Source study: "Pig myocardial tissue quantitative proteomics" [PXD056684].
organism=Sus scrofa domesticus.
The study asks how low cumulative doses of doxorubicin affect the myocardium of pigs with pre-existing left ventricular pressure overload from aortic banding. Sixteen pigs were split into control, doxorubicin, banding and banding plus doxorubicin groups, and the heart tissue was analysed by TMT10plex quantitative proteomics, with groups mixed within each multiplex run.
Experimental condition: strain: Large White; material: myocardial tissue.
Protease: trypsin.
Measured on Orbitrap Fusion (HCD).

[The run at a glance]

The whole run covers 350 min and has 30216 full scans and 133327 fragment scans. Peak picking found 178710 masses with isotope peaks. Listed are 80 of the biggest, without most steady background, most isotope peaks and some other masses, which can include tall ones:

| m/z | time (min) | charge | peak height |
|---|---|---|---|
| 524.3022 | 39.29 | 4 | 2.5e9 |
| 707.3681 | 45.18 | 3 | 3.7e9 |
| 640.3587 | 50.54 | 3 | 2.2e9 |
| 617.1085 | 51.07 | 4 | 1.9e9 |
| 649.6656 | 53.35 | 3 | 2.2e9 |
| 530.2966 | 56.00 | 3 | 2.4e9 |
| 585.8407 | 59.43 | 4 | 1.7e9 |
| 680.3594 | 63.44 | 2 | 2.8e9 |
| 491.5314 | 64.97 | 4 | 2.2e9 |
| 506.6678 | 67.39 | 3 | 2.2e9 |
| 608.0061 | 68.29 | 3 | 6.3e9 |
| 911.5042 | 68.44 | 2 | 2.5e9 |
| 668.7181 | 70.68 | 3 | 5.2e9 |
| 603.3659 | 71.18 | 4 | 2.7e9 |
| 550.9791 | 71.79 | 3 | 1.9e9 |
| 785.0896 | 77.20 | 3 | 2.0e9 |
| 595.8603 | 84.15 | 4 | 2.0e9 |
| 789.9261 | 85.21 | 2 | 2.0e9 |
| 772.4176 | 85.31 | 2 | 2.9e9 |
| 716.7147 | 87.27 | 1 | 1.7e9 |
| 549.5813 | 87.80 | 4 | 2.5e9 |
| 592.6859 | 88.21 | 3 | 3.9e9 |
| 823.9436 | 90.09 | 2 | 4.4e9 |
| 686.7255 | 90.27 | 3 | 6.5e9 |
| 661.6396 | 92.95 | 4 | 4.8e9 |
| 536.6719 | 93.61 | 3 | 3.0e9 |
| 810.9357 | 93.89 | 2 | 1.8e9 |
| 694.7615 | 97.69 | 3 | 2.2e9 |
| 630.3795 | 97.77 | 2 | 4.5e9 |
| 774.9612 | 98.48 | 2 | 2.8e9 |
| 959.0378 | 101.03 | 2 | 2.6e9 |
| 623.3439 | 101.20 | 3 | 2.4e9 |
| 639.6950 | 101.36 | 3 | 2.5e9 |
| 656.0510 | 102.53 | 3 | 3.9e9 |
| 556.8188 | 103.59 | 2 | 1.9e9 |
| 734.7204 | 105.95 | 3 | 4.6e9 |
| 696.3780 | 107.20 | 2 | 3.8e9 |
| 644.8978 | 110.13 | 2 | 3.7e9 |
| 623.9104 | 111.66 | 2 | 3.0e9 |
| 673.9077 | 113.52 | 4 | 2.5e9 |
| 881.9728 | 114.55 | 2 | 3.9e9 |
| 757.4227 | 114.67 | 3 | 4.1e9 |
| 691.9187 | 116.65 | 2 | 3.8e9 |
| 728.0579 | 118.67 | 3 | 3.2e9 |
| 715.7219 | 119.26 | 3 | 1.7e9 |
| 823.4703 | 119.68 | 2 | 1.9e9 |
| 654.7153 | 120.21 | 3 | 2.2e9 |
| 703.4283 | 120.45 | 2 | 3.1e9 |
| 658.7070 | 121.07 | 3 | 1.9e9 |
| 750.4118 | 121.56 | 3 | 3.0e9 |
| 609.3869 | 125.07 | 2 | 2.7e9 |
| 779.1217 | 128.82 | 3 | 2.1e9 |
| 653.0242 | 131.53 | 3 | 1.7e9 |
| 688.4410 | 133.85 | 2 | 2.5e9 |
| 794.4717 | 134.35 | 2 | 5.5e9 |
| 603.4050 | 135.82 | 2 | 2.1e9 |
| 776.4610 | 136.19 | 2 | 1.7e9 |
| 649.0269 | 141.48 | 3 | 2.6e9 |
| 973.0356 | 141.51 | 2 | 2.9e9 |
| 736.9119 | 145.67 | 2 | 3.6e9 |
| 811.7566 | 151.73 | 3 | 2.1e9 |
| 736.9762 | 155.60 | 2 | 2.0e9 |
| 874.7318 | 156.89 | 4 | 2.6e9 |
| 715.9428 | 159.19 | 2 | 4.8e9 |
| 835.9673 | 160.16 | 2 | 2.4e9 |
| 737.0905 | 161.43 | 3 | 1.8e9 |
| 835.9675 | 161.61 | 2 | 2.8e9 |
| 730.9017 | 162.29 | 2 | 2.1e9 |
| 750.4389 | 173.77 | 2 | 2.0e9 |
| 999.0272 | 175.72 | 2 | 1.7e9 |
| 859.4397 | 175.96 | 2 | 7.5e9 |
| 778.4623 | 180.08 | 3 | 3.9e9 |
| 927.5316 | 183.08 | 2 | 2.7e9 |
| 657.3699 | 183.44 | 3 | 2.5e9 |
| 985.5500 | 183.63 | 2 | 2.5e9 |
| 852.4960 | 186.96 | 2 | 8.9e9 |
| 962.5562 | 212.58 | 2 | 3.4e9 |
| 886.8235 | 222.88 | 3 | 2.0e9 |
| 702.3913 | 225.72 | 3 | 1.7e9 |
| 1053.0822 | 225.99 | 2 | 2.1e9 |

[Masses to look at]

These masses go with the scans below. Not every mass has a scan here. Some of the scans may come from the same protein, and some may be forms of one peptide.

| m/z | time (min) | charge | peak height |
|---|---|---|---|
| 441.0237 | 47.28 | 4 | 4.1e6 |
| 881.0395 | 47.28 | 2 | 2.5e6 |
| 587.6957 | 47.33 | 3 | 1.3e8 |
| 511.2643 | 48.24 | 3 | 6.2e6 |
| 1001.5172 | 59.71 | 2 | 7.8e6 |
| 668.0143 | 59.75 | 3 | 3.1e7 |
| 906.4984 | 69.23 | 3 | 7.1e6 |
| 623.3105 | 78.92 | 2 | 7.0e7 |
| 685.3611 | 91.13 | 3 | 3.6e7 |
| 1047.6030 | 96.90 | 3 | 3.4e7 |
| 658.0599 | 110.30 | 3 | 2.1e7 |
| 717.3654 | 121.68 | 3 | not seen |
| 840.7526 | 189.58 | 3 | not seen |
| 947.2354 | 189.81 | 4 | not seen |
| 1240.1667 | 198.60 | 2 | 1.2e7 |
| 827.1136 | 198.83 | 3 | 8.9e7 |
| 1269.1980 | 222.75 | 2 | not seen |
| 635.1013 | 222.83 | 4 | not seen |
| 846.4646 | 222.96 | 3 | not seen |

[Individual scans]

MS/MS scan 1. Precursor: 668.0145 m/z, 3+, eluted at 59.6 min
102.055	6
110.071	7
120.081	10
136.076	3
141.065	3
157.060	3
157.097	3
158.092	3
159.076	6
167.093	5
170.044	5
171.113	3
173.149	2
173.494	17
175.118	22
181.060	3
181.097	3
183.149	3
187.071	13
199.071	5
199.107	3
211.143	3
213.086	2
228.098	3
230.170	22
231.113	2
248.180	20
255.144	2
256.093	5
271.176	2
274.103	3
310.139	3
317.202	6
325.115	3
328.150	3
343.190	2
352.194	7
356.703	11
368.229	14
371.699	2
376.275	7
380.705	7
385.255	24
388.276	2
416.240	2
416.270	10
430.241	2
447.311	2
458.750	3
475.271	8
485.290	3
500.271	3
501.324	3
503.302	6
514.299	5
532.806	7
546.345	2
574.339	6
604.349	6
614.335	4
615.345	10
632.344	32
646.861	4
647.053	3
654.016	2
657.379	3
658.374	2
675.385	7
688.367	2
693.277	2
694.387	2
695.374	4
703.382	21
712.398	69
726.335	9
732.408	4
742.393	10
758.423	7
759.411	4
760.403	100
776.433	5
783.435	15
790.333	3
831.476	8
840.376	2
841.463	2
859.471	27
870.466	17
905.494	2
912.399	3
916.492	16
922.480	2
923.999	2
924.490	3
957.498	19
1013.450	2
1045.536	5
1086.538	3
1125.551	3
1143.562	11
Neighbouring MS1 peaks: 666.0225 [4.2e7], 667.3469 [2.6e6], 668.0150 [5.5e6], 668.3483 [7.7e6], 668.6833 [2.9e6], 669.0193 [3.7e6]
Assigned peaks:
y1 +R: 175.118
y3 +PI: 385.255
y4 +E: 514.299
y5 +T: 615.345
y6 +P: 712.398
y6 2+: 356.703
y7 +A: 783.435
y8 +S: 870.466
y9 +S: 957.498
y10 +E: 1086.538
y11 +G: 1143.562
b1 +(+229.16)-S: 317.202
b2 +V: 416.270
b3 +S: 503.302
b4 +E: 632.344
b5 +A: 703.382
b6 +G: 760.403
b7 +V: 859.471
b8 +G: 916.492
b9 +E: 1045.536
y1-NH3: 158.092
y2-NH3: 271.176
y3-NH3: 368.229
y6-H2O: 694.387
y6-NH3: 695.374
y11-H2O: 1125.551
b3-H2O: 485.290
b4-H2O: 614.335
b6-H2O: 742.393
b7-H2O: 841.463
a2: 388.276
a4: 604.349
a5: 675.385
a6: 732.408
a7: 831.476
internal SA-H2O: 141.065
internal GV: 157.097
internal SA: 159.076
internal PT-CO: 171.113
internal PT-H2O: 181.097
internal PI-CO: 183.149
internal GE: 187.071
internal PT: 199.107
internal PI: 211.143
internal GES-H2O: 256.093
internal GES: 274.103
internal PTE-H2O: 310.139
internal PTE: 328.150
imm(E): 102.055
tag ion: 230.170
Peptide call: (+229.16)-SVSEAGVGESSAPTEPIR
Conf.: 99%

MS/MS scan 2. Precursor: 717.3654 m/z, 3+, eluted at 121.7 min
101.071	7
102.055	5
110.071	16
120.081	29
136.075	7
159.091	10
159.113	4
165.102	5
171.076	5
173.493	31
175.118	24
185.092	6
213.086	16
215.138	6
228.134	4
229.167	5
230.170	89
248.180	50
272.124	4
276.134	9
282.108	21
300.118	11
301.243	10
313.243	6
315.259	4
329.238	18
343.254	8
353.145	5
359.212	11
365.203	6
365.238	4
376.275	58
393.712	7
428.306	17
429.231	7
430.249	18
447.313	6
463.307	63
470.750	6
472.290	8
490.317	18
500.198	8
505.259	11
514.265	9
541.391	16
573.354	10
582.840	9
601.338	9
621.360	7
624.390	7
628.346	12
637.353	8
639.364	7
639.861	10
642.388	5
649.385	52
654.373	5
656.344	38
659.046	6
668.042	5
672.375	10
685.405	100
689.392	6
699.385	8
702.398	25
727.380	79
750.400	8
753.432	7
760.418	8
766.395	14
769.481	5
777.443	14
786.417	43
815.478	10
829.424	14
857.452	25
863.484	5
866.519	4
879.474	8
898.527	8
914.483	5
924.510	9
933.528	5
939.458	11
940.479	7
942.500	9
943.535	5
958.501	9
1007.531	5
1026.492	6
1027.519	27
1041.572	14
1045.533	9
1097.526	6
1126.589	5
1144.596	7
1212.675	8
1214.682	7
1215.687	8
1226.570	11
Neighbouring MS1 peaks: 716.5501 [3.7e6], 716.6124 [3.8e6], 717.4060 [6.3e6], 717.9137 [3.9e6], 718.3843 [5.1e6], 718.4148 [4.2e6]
Assigned peaks:
y1 +K(+229.16): 376.275
y2 +S: 463.307
y3 +W: 649.385
y4 +Q: 777.443
y5 +F: 924.510
b1 +(+229.16)-E: 359.212
b2 +A: 430.249
b4 +PE: 656.344
b5 +A: 727.380
b7 +PD: 939.458
b8 +S: 1026.492
b9 +A: 1097.526
b10 +E: 1226.570
y4-NH3: 760.418
a4: 628.346
a5: 699.385
internal PDS-H2O: 282.108
internal PDS: 300.118
internal PDSAE: 500.198
imm(Q): 101.071
imm(E): 102.055
imm(F): 120.081
imm(W): 159.091
tag ion: 230.170
Peptide call: (+229.16)-EAPEAPDSAEFQWSK(+229.16)
Conf.: 99%

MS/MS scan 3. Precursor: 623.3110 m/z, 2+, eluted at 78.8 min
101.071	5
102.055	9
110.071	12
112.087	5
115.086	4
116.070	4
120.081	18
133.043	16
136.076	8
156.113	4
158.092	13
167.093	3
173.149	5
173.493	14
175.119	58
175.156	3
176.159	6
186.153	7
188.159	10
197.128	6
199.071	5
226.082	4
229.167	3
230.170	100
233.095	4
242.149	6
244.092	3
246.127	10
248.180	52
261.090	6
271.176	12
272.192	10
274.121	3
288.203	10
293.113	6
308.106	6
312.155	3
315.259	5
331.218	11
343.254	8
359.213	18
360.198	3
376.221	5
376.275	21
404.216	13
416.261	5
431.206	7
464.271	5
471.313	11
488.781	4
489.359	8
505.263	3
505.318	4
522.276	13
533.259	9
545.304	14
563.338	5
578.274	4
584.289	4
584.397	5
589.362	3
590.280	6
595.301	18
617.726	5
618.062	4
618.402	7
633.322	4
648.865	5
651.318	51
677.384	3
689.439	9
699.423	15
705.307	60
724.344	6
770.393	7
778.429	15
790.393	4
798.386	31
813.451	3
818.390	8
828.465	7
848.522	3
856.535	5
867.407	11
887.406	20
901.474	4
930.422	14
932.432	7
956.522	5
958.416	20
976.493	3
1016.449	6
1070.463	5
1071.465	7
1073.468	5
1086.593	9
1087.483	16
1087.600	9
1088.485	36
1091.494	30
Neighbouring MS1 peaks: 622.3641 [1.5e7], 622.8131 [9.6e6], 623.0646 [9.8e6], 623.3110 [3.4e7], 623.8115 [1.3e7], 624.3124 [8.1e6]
Assigned peaks:
y1 +R: 175.119
y2 +I: 288.203
y4 +FC(+57.02): 595.301
y5 +E: 724.344
y6 +Y: 887.406
b1 +(+229.16)-E: 359.213
b2 +Y: 522.276
b3 +E: 651.318
b4 +F: 798.386
b5 +C(+57.02): 958.416
y1-NH3: 158.092
y2-NH3: 271.176
y3-NH3: 431.206
y4-NH3: 578.274
a1: 331.218
a4: 770.393
a5: 930.422
imm(E): 102.055
imm(R-NH3): 112.087
imm(F): 120.081
imm(C(cam)): 133.043
imm(Y): 136.076
tag ion: 230.170
Peptide call: (+229.16)-EYEFC(+57.02)IR
Conf.: 99%

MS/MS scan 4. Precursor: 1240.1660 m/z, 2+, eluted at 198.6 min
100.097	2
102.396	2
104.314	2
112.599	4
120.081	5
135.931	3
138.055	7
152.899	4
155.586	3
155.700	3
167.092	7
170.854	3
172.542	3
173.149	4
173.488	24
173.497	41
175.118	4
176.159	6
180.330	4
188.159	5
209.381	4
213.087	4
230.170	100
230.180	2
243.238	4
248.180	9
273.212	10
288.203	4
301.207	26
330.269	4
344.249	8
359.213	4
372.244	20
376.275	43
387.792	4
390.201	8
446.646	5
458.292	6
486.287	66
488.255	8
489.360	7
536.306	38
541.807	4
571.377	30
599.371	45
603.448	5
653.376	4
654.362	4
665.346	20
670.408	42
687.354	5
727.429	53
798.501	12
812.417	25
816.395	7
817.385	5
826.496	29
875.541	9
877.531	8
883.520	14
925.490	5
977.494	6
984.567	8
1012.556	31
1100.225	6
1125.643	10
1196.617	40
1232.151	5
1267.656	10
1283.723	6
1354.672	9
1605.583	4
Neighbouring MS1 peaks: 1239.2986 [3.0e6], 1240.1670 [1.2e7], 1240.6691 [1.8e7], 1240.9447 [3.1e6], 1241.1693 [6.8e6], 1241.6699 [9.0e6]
Assigned peaks:
y1 +K(+229.16): 376.275
y2 +C(+57.02): 536.306
y3 +E: 665.346
y4 +F: 812.417
y8: 1196.617
y9 +A: 1267.656
b1 +(+229.16)-A: 301.207
b2 +A: 372.244
b3 +N: 486.287
b4 +L: 599.371
b5 +A: 670.408
b6 +G: 727.429
b7 +V: 826.496
b8 +G: 883.520
b9 +E: 1012.556
b10 +L: 1125.643
b12 +SA: 1283.723
b5-NH3: 653.376
a1: 273.212
a2: 344.249
a3: 458.292
a4: 571.377
a7: 798.501
a9: 984.567
internal LFE: 390.201
imm(F): 120.081
tag ion: 230.170
Peptide call: (+229.16)-AANLAGVGELSAPSSLFEC(+57.02)K(+229.16)
Conf.: 99%

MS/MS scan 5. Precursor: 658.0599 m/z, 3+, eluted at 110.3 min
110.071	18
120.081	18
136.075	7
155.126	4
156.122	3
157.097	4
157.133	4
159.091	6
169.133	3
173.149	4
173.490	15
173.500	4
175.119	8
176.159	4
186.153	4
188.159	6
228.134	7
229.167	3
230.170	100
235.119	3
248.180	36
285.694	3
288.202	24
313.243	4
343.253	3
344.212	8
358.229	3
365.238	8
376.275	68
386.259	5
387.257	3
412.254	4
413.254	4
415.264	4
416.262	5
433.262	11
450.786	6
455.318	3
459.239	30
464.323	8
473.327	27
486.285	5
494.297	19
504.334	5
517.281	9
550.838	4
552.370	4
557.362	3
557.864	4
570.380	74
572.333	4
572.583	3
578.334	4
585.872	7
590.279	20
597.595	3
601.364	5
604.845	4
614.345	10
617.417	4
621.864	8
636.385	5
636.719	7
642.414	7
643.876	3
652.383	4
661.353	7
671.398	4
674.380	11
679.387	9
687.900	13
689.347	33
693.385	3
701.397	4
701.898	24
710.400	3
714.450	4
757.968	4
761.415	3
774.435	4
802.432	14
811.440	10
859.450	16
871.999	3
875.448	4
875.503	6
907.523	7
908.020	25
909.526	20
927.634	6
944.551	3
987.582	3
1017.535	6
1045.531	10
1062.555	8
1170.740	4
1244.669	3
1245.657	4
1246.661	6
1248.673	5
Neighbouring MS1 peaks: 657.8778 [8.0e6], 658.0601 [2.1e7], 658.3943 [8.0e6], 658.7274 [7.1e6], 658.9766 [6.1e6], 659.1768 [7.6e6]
Assigned peaks:
y1 +K(+229.16): 376.275
y2 +P: 473.327
y3 +P: 570.380
y3 2+: 285.694
y4 +K(+229.16): 927.634
y4 2+: 464.323
y5 2+ +W: 557.362
y6 +G: 1170.740
y6 2+: 585.872
y7 2+ +I: 642.414
b1 +(+229.16)-N: 344.212
b2 +D: 459.239
b3 +M: 590.279
b4 +V: 689.347
b5 +I: 802.432
b6 +G: 859.450
b7 +W: 1045.531
b8 2+ +K(+229.16): 701.898
y2-H2O: 455.318
y3-H2O: 552.370
b8-NH3 2+: 693.385
a4: 661.353
a5: 774.435
a7: 1017.535
prec-NH3 3+: 652.383
internal GWK(+229.16): 601.364
internal IGWK(+229.16): 714.450
imm(W): 159.091
tag ion: 230.170
y5 2+ M+1: 557.864
Peptide call: (+229.16)-NDMVIGWK(+229.16)PPK(+229.16)
Conf.: 99%

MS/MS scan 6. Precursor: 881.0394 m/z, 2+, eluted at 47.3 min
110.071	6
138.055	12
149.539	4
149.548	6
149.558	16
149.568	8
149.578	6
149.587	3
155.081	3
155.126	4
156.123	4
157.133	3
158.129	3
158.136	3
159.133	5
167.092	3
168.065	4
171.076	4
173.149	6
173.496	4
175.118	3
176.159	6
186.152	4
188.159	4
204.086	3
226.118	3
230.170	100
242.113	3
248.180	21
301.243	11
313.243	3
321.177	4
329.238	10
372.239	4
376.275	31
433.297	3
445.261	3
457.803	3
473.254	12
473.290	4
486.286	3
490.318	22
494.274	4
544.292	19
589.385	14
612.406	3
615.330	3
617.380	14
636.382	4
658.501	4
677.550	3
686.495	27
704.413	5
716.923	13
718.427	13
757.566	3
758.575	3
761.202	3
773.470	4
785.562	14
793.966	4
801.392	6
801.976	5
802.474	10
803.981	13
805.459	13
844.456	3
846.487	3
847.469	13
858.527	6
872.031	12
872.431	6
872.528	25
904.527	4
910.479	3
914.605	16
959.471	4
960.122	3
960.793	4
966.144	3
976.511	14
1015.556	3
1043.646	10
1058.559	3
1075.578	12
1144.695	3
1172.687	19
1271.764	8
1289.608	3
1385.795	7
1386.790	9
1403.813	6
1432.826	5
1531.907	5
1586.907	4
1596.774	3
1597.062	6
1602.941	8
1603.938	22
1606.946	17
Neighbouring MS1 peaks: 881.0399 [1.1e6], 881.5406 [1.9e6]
Assigned peaks:
y1 +K(+229.16): 376.275
y2 +N: 490.318
y3 +V: 589.385
y4 +E: 718.427
y5 +E: 847.469
y6 +E: 976.511
y7 +V: 1075.578
y8 +K(+229.16): 1432.826
y8 2+: 716.923
b1 +(+229.16)-V: 329.238
b2 +K(+229.16): 686.495
b3 +V: 785.562
b4 +E: 914.605
b4 2+: 457.803
b5 +E: 1043.646
b6 +E: 1172.687
b7 +V: 1271.764
b7 2+: 636.382
b8 +N: 1385.795
y2-NH3: 473.290
y7-NH3: 1058.559
a1: 301.243
a2: 658.501
a3: 757.566
a6: 1144.695
prec-H2O 2+: 872.031
prec-NH3 2+: 872.528
tag ion: 230.170
b8 M+1: 1386.790
Peptide call: (+229.16)-VK(+229.16)VEEEVNK(+229.16)
Conf.: 99%

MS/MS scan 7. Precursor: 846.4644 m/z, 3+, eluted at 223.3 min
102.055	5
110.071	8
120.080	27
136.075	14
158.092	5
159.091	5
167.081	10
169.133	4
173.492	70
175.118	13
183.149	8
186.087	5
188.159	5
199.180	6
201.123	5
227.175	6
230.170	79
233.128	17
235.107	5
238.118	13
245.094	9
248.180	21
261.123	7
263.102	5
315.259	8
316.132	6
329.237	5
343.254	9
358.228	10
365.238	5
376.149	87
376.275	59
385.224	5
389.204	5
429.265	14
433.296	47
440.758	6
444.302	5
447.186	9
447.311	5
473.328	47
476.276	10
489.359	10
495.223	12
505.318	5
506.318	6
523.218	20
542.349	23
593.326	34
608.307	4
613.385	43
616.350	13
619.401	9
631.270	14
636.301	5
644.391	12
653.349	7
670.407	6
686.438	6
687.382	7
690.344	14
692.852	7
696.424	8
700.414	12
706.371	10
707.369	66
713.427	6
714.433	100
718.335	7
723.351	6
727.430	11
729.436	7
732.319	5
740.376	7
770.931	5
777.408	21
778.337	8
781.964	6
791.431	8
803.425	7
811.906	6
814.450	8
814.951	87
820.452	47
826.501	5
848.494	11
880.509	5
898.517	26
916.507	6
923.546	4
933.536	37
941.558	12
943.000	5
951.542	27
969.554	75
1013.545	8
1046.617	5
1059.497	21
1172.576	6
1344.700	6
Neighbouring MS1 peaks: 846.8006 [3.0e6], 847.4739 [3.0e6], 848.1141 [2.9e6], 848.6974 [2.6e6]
Assigned peaks:
y1 +K(+229.16): 376.275
y2 +G: 433.296
y3 +C(+57.02): 593.326
y4 +N: 707.369
y5 +L: 820.452
y6 +L: 933.536
y7 +I: 1046.617
b1 +(+229.16)-Q: 358.228
b2 +A: 429.265
b3 +L: 542.349
b4 +A: 613.385
b5 +T: 714.433
b7 +PS: 898.517
b8 +A: 969.554
b11 +PYD: 1344.700
y4-NH3: 690.344
y5-NH3: 803.425
y6-NH3: 916.507
b5-H2O: 696.424
b7-H2O: 880.509
b8-H2O: 951.542
a5: 686.438
a8: 941.558
internal IL-CO: 199.180
internal IL: 227.175
internal PY-CO: 233.128
internal DF-CO: 235.107
internal PY: 261.123
internal DF: 263.102
internal PYD: 376.149
internal APYD: 447.186
internal PYDF: 523.218
internal PSAPYD: 631.270
internal PYDFI: 636.301
imm(F): 120.080
imm(Y): 136.075
tag ion: 230.170
Peptide call: (+229.16)-QALATPSAPYDFILLNC(+57.02)GK(+229.16)
Conf.: 99%

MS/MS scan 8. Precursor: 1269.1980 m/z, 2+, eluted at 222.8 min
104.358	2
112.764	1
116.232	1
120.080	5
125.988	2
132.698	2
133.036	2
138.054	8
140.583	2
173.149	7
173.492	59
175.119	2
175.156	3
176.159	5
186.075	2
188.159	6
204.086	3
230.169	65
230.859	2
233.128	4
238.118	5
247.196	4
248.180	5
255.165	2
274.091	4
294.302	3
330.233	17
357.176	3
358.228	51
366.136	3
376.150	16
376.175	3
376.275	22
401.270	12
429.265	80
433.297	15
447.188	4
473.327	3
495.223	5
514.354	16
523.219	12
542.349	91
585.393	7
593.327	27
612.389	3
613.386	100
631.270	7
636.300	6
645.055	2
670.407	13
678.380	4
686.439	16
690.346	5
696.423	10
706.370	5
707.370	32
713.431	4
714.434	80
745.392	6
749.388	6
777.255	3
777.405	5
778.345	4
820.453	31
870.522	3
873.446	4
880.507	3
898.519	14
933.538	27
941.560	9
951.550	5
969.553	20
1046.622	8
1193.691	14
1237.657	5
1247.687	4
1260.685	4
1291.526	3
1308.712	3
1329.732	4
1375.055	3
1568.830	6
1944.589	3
Same neutral mass as scan 7, in a different charge state. Recurring here: scan 7's b8, y1, y2, y3, y4, y5, y6 and y7.
Assigned peaks:
y1 +K(+229.16): 376.275
y2 +G: 433.297
y3 +C(+57.02): 593.327
y4 +N: 707.370
y5 +L: 820.453
y6 +L: 933.538
y7 +I: 1046.622
y8 +F: 1193.691
y9 +D: 1308.712
y11 +PY: 1568.830
b1 +(+229.16)-Q: 358.228
b2 +A: 429.265
b3 +L: 542.349
b4 +A: 613.386
b5 +T: 714.434
b7 +PS: 898.519
b8 +A: 969.553
y4-NH3: 690.346
b5-H2O: 696.423
b7-H2O: 880.507
b8-H2O: 951.550
a1: 330.233
a2: 401.270
a3: 514.354
a4: 585.393
a5: 686.439
a7: 870.522
a8: 941.560
prec-NH3 2+: 1260.685
internal ATPS: 357.176
internal PYD: 376.150
internal APYD: 447.188
internal PYDF: 523.219
internal PSAPYD: 631.270
internal PYDFI: 636.300
internal PYDFIL: 749.388
imm(F): 120.080
tag ion: 230.169
Peptide call: (+229.16)-QALATPSAPYDFILLNC(+57.02)GK(+229.16)
Conf.: 99%

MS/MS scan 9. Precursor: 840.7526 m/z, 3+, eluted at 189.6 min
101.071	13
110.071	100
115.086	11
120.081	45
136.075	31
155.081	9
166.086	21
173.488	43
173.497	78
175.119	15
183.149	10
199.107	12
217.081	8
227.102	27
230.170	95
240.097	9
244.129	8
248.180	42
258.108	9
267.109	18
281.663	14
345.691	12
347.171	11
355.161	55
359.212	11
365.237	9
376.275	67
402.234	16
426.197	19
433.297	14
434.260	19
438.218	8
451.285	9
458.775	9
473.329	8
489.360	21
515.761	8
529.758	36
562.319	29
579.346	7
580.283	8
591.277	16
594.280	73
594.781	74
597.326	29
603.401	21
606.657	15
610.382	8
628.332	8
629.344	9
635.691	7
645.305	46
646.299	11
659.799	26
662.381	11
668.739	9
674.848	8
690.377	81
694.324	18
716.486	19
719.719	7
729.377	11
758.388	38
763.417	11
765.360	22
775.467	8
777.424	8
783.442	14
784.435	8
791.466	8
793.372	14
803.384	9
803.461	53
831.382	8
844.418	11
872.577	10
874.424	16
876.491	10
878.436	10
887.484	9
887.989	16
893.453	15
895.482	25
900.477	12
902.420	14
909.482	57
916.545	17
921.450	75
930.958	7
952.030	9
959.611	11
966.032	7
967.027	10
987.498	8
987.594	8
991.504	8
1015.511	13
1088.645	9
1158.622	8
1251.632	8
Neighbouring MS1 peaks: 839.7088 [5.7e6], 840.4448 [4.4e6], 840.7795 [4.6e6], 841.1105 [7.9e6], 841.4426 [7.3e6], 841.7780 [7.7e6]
Assigned peaks:
y1 +R: 175.119
y6: 777.424
y7 +V: 876.491
y10 +PYD: 1251.632
y11 2+ +P: 674.848
b1 +(+229.16)-E: 359.212
b4 +WTM(+15.99): 793.372
b3-H2O: 628.332
b4-CH4SO: 729.377
imm(Q): 101.071
imm(F): 120.081
imm(Y): 136.075
tag ion: 230.170
Peptide call: (+229.16)-EWTM(+15.99)PQPGPPYDVQVFEVR
Conf.: 90%

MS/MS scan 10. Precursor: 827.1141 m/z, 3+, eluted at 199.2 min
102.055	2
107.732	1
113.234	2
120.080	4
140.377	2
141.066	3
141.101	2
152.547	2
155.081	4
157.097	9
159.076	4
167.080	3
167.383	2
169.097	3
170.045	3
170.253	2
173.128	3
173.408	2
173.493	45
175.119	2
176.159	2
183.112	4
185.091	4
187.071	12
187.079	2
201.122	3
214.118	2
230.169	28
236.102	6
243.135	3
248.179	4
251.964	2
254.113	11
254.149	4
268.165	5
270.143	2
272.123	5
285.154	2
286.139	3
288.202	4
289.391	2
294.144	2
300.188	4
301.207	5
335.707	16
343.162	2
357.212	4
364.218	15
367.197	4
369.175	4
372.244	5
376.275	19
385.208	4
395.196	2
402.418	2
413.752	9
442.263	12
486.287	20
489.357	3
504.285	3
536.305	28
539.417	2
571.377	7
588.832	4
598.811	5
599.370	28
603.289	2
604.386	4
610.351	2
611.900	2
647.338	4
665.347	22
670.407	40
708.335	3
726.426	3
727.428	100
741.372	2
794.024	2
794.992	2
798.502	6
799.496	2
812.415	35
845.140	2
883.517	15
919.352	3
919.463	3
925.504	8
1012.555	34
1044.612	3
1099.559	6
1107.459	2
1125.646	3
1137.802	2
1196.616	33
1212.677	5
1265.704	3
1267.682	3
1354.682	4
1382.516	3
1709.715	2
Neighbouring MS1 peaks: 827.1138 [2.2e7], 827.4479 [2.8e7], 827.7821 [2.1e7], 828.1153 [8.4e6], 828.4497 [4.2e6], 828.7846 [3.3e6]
Same neutral mass as scan 4, at another charge. The peaks in common include scan 4's b8, b9, b10, y1, y2, y3, y4 and y8.
Assigned peaks:
y1 +K(+229.16): 376.275
y2 +C(+57.02): 536.305
y3 +E: 665.347
y4 +F: 812.415
y5 +L: 925.504
y7 +SS: 1099.559
y8 +P: 1196.616
y8 2+: 598.811
y10 +SA: 1354.682
b1 +(+229.16)-A: 301.207
b2 +A: 372.244
b3 +N: 486.287
b4 +L: 599.370
b5 +A: 670.407
b6 +G: 727.428
b8 +VG: 883.517
b9 +E: 1012.555
b10 +L: 1125.646
b11 +S: 1212.677
y3-H2O: 647.338
b12-H2O: 1265.704
a4: 571.377
internal SA-H2O: 141.066
internal AP-CO: 141.101
internal GV: 157.097
internal SA: 159.076
internal PS-H2O: 167.080
internal AP: 169.097
internal LS-CO: 173.128
internal LS-H2O: 183.112
internal PS: 185.091
internal GE: 187.071
internal LS: 201.122
internal GVG: 214.118
internal EL: 243.135
internal PSS-H2O: 254.113
internal PSS: 272.123
internal AGVG: 285.154
internal VGE: 286.139
internal GVGE: 343.162
internal PSSL: 385.208
imm(E): 102.055
imm(F): 120.080
tag ion: 230.169
Peptide call: (+229.16)-AANLAGVGELSAPSSLFEC(+57.02)K(+229.16)
Conf.: 99%

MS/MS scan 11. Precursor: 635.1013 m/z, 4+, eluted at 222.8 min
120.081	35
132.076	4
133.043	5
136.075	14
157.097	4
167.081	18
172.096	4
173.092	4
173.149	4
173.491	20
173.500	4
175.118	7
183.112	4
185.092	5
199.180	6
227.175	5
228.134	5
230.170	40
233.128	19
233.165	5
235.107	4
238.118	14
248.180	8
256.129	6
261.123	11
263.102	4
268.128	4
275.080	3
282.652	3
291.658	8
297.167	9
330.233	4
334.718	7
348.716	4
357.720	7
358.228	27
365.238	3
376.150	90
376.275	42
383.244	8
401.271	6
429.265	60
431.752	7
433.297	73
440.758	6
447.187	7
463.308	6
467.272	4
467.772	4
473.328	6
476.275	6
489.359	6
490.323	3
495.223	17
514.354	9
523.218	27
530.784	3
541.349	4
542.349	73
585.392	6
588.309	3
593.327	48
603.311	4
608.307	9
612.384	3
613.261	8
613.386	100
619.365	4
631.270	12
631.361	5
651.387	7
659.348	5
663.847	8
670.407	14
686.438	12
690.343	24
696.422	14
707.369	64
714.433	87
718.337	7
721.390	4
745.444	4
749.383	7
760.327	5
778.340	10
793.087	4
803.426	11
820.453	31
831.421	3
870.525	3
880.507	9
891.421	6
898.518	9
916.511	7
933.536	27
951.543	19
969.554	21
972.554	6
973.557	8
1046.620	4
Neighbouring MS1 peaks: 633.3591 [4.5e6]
Same neutral mass as scan 7, in a different charge state and at about the same time. Shared peaks include scan 7's b8, y1, y2, y3, y4, y5, y6 and y7.
Assigned peaks:
y1 +K(+229.16): 376.275
y2 +G: 433.297
y3 +C(+57.02): 593.327
y3 2+: 297.167
y4 +N: 707.369
y5 +L: 820.453
y6 +L: 933.536
y6 2+: 467.272
y7 +I: 1046.620
b1 +(+229.16)-Q: 358.228
b2 +A: 429.265
b3 +L: 542.349
b4 +A: 613.386
b5 +T: 714.433
b7 +PS: 898.518
b8 +A: 969.554
y4-NH3: 690.343
y5-NH3: 803.426
y6-NH3: 916.511
b5-H2O: 696.422
b7-H2O: 880.507
b8-H2O: 951.543
a1: 330.233
a2: 401.271
a3: 514.354
a4: 585.392
a5: 686.438
a7: 870.525
internal PS-CO: 157.097
internal PS-H2O: 167.081
internal AT: 173.092
internal PS: 185.092
internal IL-CO: 199.180
internal IL: 227.175
internal LN: 228.134
internal PY-CO: 233.128
internal DF-CO: 235.107
internal PSA-H2O: 238.118
internal PSA: 256.129
internal PY: 261.123
internal DF: 263.102
internal NC(+57.02): 275.080
internal PYD: 376.150
internal APYD: 447.187
internal PYDF: 523.218
internal PSAPYD: 631.270
internal PYDFIL: 749.383
imm(F): 120.081
imm(C(cam)): 133.043
imm(Y): 136.075
tag ion: 230.170
y6 2+ M+1: 467.772
Peptide call: (+229.16)-QALATPSAPYDFILLNC(+57.02)GK(+229.16)
Conf.: 99%

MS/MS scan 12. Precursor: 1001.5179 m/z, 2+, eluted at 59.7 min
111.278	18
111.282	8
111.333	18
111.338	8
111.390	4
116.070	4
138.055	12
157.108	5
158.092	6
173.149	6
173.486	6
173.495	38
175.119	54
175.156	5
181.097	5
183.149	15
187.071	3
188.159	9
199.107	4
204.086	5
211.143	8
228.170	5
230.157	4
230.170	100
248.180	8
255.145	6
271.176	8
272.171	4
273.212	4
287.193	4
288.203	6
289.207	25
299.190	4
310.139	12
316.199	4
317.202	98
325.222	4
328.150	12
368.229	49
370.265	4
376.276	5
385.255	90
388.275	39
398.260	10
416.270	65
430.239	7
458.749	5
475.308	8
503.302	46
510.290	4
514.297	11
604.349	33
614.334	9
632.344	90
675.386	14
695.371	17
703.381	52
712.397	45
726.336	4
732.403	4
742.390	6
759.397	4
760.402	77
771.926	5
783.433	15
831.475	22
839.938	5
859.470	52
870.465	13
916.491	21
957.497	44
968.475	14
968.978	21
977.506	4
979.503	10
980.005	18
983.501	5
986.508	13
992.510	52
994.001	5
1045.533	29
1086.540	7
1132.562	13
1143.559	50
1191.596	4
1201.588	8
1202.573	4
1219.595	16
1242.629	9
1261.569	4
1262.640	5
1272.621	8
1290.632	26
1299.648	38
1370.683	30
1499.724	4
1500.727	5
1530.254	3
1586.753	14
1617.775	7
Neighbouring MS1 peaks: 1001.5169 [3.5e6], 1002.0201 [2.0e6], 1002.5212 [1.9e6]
The same neutral mass as scan 1, in a different charge state and at about the same time. Shared peaks include that scan's y3, y4, y6, y7, y8, y9, y10 and y11.
Assigned peaks:
y1 +R: 175.119
y2 +I: 288.203
y3 +P: 385.255
y4 +E: 514.297
y6 +PT: 712.397
y7 +A: 783.433
y8 +S: 870.465
y9 +S: 957.497
y10 +E: 1086.540
y11 +G: 1143.559
y12 +V: 1242.629
y13 +G: 1299.648
y14 +A: 1370.683
y15 +E: 1499.724
y16 +S: 1586.753
b1 +(+229.16)-S: 317.202
b2 +V: 416.270
b3 +S: 503.302
b4 +E: 632.344
b5 +A: 703.381
b6 +G: 760.402
b7 +V: 859.470
b8 +G: 916.491
b9 +E: 1045.533
b10 +S: 1132.562
b11 +S: 1219.595
b12 +A: 1290.632
b15 +PTE: 1617.775
y1-H2O: 157.108
y1-NH3: 158.092
y2-NH3: 271.176
y3-NH3: 368.229
y6-NH3: 695.371
b2-H2O: 398.260
b4-H2O: 614.334
b6-H2O: 742.390
b11-H2O: 1201.588
b12-H2O: 1272.621
a1: 289.207
a2: 388.275
a3: 475.308
a4: 604.349
a5: 675.386
a6: 732.403
a7: 831.475
a11: 1191.596
a12: 1262.640
prec-H2O 2+: 992.510
internal PT-H2O: 181.097
internal PI-CO: 183.149
internal GE: 187.071
internal PT: 199.107
internal PI: 211.143
internal PTE-H2O: 310.139
internal PTE: 328.150
tag ion: 230.170
y15 M+1: 1500.727
Peptide call: (+229.16)-SVSEAGVGESSAPTEPIR
Conf.: 99%

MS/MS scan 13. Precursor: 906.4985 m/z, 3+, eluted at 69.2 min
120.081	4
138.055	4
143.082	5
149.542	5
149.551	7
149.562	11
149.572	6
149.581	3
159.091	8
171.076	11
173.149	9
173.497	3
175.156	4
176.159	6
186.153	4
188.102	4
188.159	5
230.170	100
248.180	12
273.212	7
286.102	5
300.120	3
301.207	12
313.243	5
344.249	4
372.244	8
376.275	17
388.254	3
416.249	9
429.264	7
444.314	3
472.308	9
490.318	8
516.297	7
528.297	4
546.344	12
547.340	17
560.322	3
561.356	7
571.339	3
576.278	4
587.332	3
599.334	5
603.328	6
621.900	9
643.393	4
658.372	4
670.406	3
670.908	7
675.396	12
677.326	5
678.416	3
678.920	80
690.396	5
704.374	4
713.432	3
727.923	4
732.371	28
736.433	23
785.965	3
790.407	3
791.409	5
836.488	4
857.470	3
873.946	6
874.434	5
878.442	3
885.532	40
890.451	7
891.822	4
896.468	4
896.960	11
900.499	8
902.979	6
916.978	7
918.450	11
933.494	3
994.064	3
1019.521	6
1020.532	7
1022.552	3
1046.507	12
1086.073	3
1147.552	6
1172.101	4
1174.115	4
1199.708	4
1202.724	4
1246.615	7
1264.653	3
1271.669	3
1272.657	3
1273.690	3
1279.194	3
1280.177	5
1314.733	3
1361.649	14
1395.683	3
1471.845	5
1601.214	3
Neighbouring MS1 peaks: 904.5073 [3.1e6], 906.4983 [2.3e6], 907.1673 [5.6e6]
Assigned peaks:
y1 +K(+229.16): 376.275
y2 +N: 490.318
y3 +G: 547.340
y4 +Q: 675.396
y6 +PI: 885.532
y7 2+ +K(+229.16): 621.900
y8 2+ +N: 678.920
y9 +N(+0.98): 1471.845
y9 2+: 736.433
y10 2+ +V: 785.965
y11 2+ +T: 836.488
b1 +(+229.16)-A: 301.207
b2 +A: 372.244
b3 +G: 429.264
b4 +S: 516.297
b5 +S: 603.328
b6 +E: 732.371
b7 +W: 918.450
b8 +Q: 1046.507
b9 +T: 1147.552
b10 +V: 1246.615
b11 +N(+0.98): 1361.649
b13 2+ +NK(+229.16): 916.978
b16 2+ +PIQ: 1086.073
y2-H2O: 472.308
y4-NH3: 658.372
y8-NH3 2+: 670.406
y9-NH3 2+: 727.923
a1: 273.212
a2: 344.249
a6: 704.374
a7: 890.451
prec-H2O 3+: 900.499
internal N(+0.98)NK(+229.16): 587.332
imm(W): 159.091
tag ion: 230.170
Peptide call: (+229.16)-AAGSSEWQTVN(+0.98)NK(+229.16)PIQGNK(+229.16)
Conf.: 95%

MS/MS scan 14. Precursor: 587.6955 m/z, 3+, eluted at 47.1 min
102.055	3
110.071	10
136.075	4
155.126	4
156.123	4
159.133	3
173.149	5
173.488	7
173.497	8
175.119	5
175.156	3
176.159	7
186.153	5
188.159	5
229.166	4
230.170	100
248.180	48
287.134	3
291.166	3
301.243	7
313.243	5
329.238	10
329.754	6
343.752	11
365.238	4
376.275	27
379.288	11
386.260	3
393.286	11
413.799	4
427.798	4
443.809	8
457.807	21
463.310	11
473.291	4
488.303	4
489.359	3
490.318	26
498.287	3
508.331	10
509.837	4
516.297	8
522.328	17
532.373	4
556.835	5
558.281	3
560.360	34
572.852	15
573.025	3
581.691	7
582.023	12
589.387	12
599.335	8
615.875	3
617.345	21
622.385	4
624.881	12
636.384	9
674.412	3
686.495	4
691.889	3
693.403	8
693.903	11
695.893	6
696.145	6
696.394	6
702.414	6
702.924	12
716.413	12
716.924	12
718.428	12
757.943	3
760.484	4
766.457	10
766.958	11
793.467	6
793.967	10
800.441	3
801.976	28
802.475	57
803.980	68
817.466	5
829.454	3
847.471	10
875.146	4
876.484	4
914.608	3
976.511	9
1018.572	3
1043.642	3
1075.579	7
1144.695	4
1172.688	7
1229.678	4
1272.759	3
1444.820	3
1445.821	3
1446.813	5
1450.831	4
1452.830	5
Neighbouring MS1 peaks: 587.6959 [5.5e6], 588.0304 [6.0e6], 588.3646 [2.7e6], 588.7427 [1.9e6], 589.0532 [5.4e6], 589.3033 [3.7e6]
The same neutral mass as scan 6, in a different charge state and at about the same time. The peaks in common include that scan's y1, y2, y3, y4, y5, y6, y7 and y8 2+.
Assigned peaks:
y1 +K(+229.16): 376.275
y2 +N: 490.318
y3 +V: 589.387
y4 +E: 718.428
y5 +E: 847.471
y6 +E: 976.511
y7 +V: 1075.579
y8 2+ +K(+229.16): 716.924
b1 +(+229.16)-V: 329.238
b2 +K(+229.16): 686.495
b2 2+: 343.752
b3 2+ +V: 393.286
b4 +E: 914.608
b4 2+: 457.807
b5 +E: 1043.642
b5 2+: 522.328
b6 +E: 1172.688
b7 2+ +V: 636.384
b8 2+ +N: 693.403
y2-NH3: 473.291
y5-H2O: 829.454
a1: 301.243
a6: 1144.695
prec-H2O 3+: 581.691
prec-NH3 3+: 582.023
imm(E): 102.055
tag ion: 230.170
b8 2+ M+1: 693.903
Peptide call: (+229.16)-VK(+229.16)VEEEVNK(+229.16)
Conf.: 99%

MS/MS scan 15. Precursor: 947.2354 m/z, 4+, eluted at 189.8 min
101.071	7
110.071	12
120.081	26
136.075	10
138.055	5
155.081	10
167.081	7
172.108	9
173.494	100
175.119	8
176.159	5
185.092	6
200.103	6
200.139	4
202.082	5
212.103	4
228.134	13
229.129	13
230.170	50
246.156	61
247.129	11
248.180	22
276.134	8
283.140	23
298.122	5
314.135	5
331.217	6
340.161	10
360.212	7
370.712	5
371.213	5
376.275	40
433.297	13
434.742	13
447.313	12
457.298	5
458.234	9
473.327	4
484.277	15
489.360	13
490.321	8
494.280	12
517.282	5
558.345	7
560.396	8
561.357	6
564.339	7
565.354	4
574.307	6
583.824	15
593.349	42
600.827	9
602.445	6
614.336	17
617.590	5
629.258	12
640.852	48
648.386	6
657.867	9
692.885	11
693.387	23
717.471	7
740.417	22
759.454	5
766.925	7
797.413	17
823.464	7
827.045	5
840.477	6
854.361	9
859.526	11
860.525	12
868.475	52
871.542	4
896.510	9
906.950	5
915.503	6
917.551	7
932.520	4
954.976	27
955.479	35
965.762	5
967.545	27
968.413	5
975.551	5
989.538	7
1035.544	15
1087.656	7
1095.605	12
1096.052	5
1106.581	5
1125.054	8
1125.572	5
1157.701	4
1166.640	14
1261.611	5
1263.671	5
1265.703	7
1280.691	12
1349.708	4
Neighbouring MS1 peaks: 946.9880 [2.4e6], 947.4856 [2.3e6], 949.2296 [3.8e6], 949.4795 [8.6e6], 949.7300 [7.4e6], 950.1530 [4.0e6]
Assigned peaks:
y1 +R: 175.119
y2 +A: 246.156
y4 +PD: 458.234
y5 +R: 614.336
y11: 1280.691
y11 2+: 640.852
y14 2+ +PTD: 797.413
y17 2+ +PSM: 954.976
y20 2+ +PGQ: 1096.052
b1 +(+229.16)-T: 331.217
b2 +Y: 494.280
b3 +V: 593.349
b4 +F: 740.417
b5 +Q: 868.475
b6 +V: 967.545
b7 +Q: 1095.605
b8 +A: 1166.640
b9 +V: 1265.703
y2-NH3: 229.129
y11-NH3: 1263.671
a3: 565.354
a5: 840.477
internal GPG: 212.103
internal PGQ: 283.140
internal PTD: 314.135
internal GPGQ: 340.161
internal PSMPTD: 629.258
imm(Q): 101.071
imm(F): 120.081
imm(Y): 136.075
tag ion: 230.170
y17 2+ M+1: 955.479
Peptide call: (+229.16)-TYVFQVQAVNSAGPGQPSMPTDPVLLEDRPDAR at M+1
Conf.: 98%

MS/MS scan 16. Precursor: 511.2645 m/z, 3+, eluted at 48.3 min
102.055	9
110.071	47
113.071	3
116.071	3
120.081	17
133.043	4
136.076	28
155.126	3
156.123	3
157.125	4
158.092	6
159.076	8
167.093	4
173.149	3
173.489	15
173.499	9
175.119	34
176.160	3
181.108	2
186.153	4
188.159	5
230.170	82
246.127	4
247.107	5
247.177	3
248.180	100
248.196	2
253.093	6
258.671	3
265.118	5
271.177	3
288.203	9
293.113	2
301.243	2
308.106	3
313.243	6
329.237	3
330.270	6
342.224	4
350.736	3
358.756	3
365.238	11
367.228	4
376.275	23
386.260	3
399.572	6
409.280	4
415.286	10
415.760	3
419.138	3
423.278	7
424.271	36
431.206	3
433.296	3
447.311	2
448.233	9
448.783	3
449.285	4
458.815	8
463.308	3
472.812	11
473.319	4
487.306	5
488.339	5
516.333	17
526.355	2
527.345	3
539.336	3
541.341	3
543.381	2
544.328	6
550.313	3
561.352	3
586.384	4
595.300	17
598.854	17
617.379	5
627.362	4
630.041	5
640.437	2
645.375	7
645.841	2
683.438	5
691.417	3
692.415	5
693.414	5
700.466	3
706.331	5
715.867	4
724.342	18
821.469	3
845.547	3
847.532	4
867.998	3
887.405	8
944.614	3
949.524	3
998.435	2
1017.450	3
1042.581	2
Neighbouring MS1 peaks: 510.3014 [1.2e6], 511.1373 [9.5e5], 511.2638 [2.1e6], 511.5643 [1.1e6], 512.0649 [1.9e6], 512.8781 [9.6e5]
Against scan 3, this peptide measures about 286.16 Da heavier. Shared peaks include scan 3's y1, y2, y4, y5 and y6. Shifted by that mass: that scan's b1 to 645.375 (b4 here).
Assigned peaks:
y1 +R: 175.119
y2 +I: 288.203
y3 +C(+57.02): 448.233
y4 +F: 595.300
y5 +E: 724.342
y6 +Y: 887.405
y9 2+ +GK(+229.16)E: 715.867
b2 +TG: 159.076
b3 +K(+229.16): 516.333
b3 2+: 258.671
b4 +E: 645.375
y1-NH3: 158.092
y2-NH3: 271.177
y3-NH3: 431.206
y5-H2O: 706.331
y7-H2O: 998.435
b4-H2O: 627.362
a3: 488.339
a4: 617.379
internal GK(+229.16)E: 544.328
imm(E): 102.055
imm(F): 120.081
imm(C(cam)): 133.043
imm(Y): 136.076
tag ion: 230.170
Peptide call: TGK(+229.16)EYEFC(+57.02)IR
Conf.: 99%

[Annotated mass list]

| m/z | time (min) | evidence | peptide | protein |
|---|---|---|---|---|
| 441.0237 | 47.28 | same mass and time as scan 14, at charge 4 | (+229.16)-VK(+229.16)VEEEVNK(+229.16) | MYOM3 |
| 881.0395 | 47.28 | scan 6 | (+229.16)-VK(+229.16)VEEEVNK(+229.16) | MYOM3 |
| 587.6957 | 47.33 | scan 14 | (+229.16)-VK(+229.16)VEEEVNK(+229.16) | MYOM3 |
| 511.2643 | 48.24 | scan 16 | TGK(+229.16)EYEFC(+57.02)IR | MYOM3 |
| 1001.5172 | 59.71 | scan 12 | (+229.16)-SVSEAGVGESSAPTEPIR | MYOM3 |
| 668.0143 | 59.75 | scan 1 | (+229.16)-SVSEAGVGESSAPTEPIR | MYOM3 |
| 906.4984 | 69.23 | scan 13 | (+229.16)-AAGSSEWQTVN(+0.98)NK(+229.16)PIQGNK(+229.16) | MYOM3 |
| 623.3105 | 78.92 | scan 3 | (+229.16)-EYEFC(+57.02)IR | MYOM3 |
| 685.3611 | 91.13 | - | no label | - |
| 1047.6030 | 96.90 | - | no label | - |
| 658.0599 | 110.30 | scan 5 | (+229.16)-NDMVIGWK(+229.16)PPK(+229.16) | MYOM3 |
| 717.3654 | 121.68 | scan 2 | (+229.16)-EAPEAPDSAEFQWSK(+229.16) | MYOM3 |
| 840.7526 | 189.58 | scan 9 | (+229.16)-EWTM(+15.99)PQPGPPYDVQVFEVR | MYOM3 |
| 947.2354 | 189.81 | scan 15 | (+229.16)-TYVFQVQAVNSAGPGQPSMPTDPVLLEDRPDAR at M+1 | MYOM3 |
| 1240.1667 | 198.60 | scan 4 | (+229.16)-AANLAGVGELSAPSSLFEC(+57.02)K(+229.16) | MYOM3 |
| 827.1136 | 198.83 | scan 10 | (+229.16)-AANLAGVGELSAPSSLFEC(+57.02)K(+229.16) | MYOM3 |
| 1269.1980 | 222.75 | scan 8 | (+229.16)-QALATPSAPYDFILLNC(+57.02)GK(+229.16) | MYOM3 |
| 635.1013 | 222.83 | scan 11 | (+229.16)-QALATPSAPYDFILLNC(+57.02)GK(+229.16) | MYOM3 |
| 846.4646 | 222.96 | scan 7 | (+229.16)-QALATPSAPYDFILLNC(+57.02)GK(+229.16) | MYOM3 |

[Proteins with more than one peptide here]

- Scans 1, 2, 3, 4, 5, 6, 7, 8, 9, 10, 11, 12, 13, 14, 15 and 16: 11 peptides of Myomesin-3 (MYOM3, A0A4X1VWS4). These scans cover residues 641-659, 667-694, 697-726, 778-816, 873-905, 922-936 and 947-955 of its 1464 residues.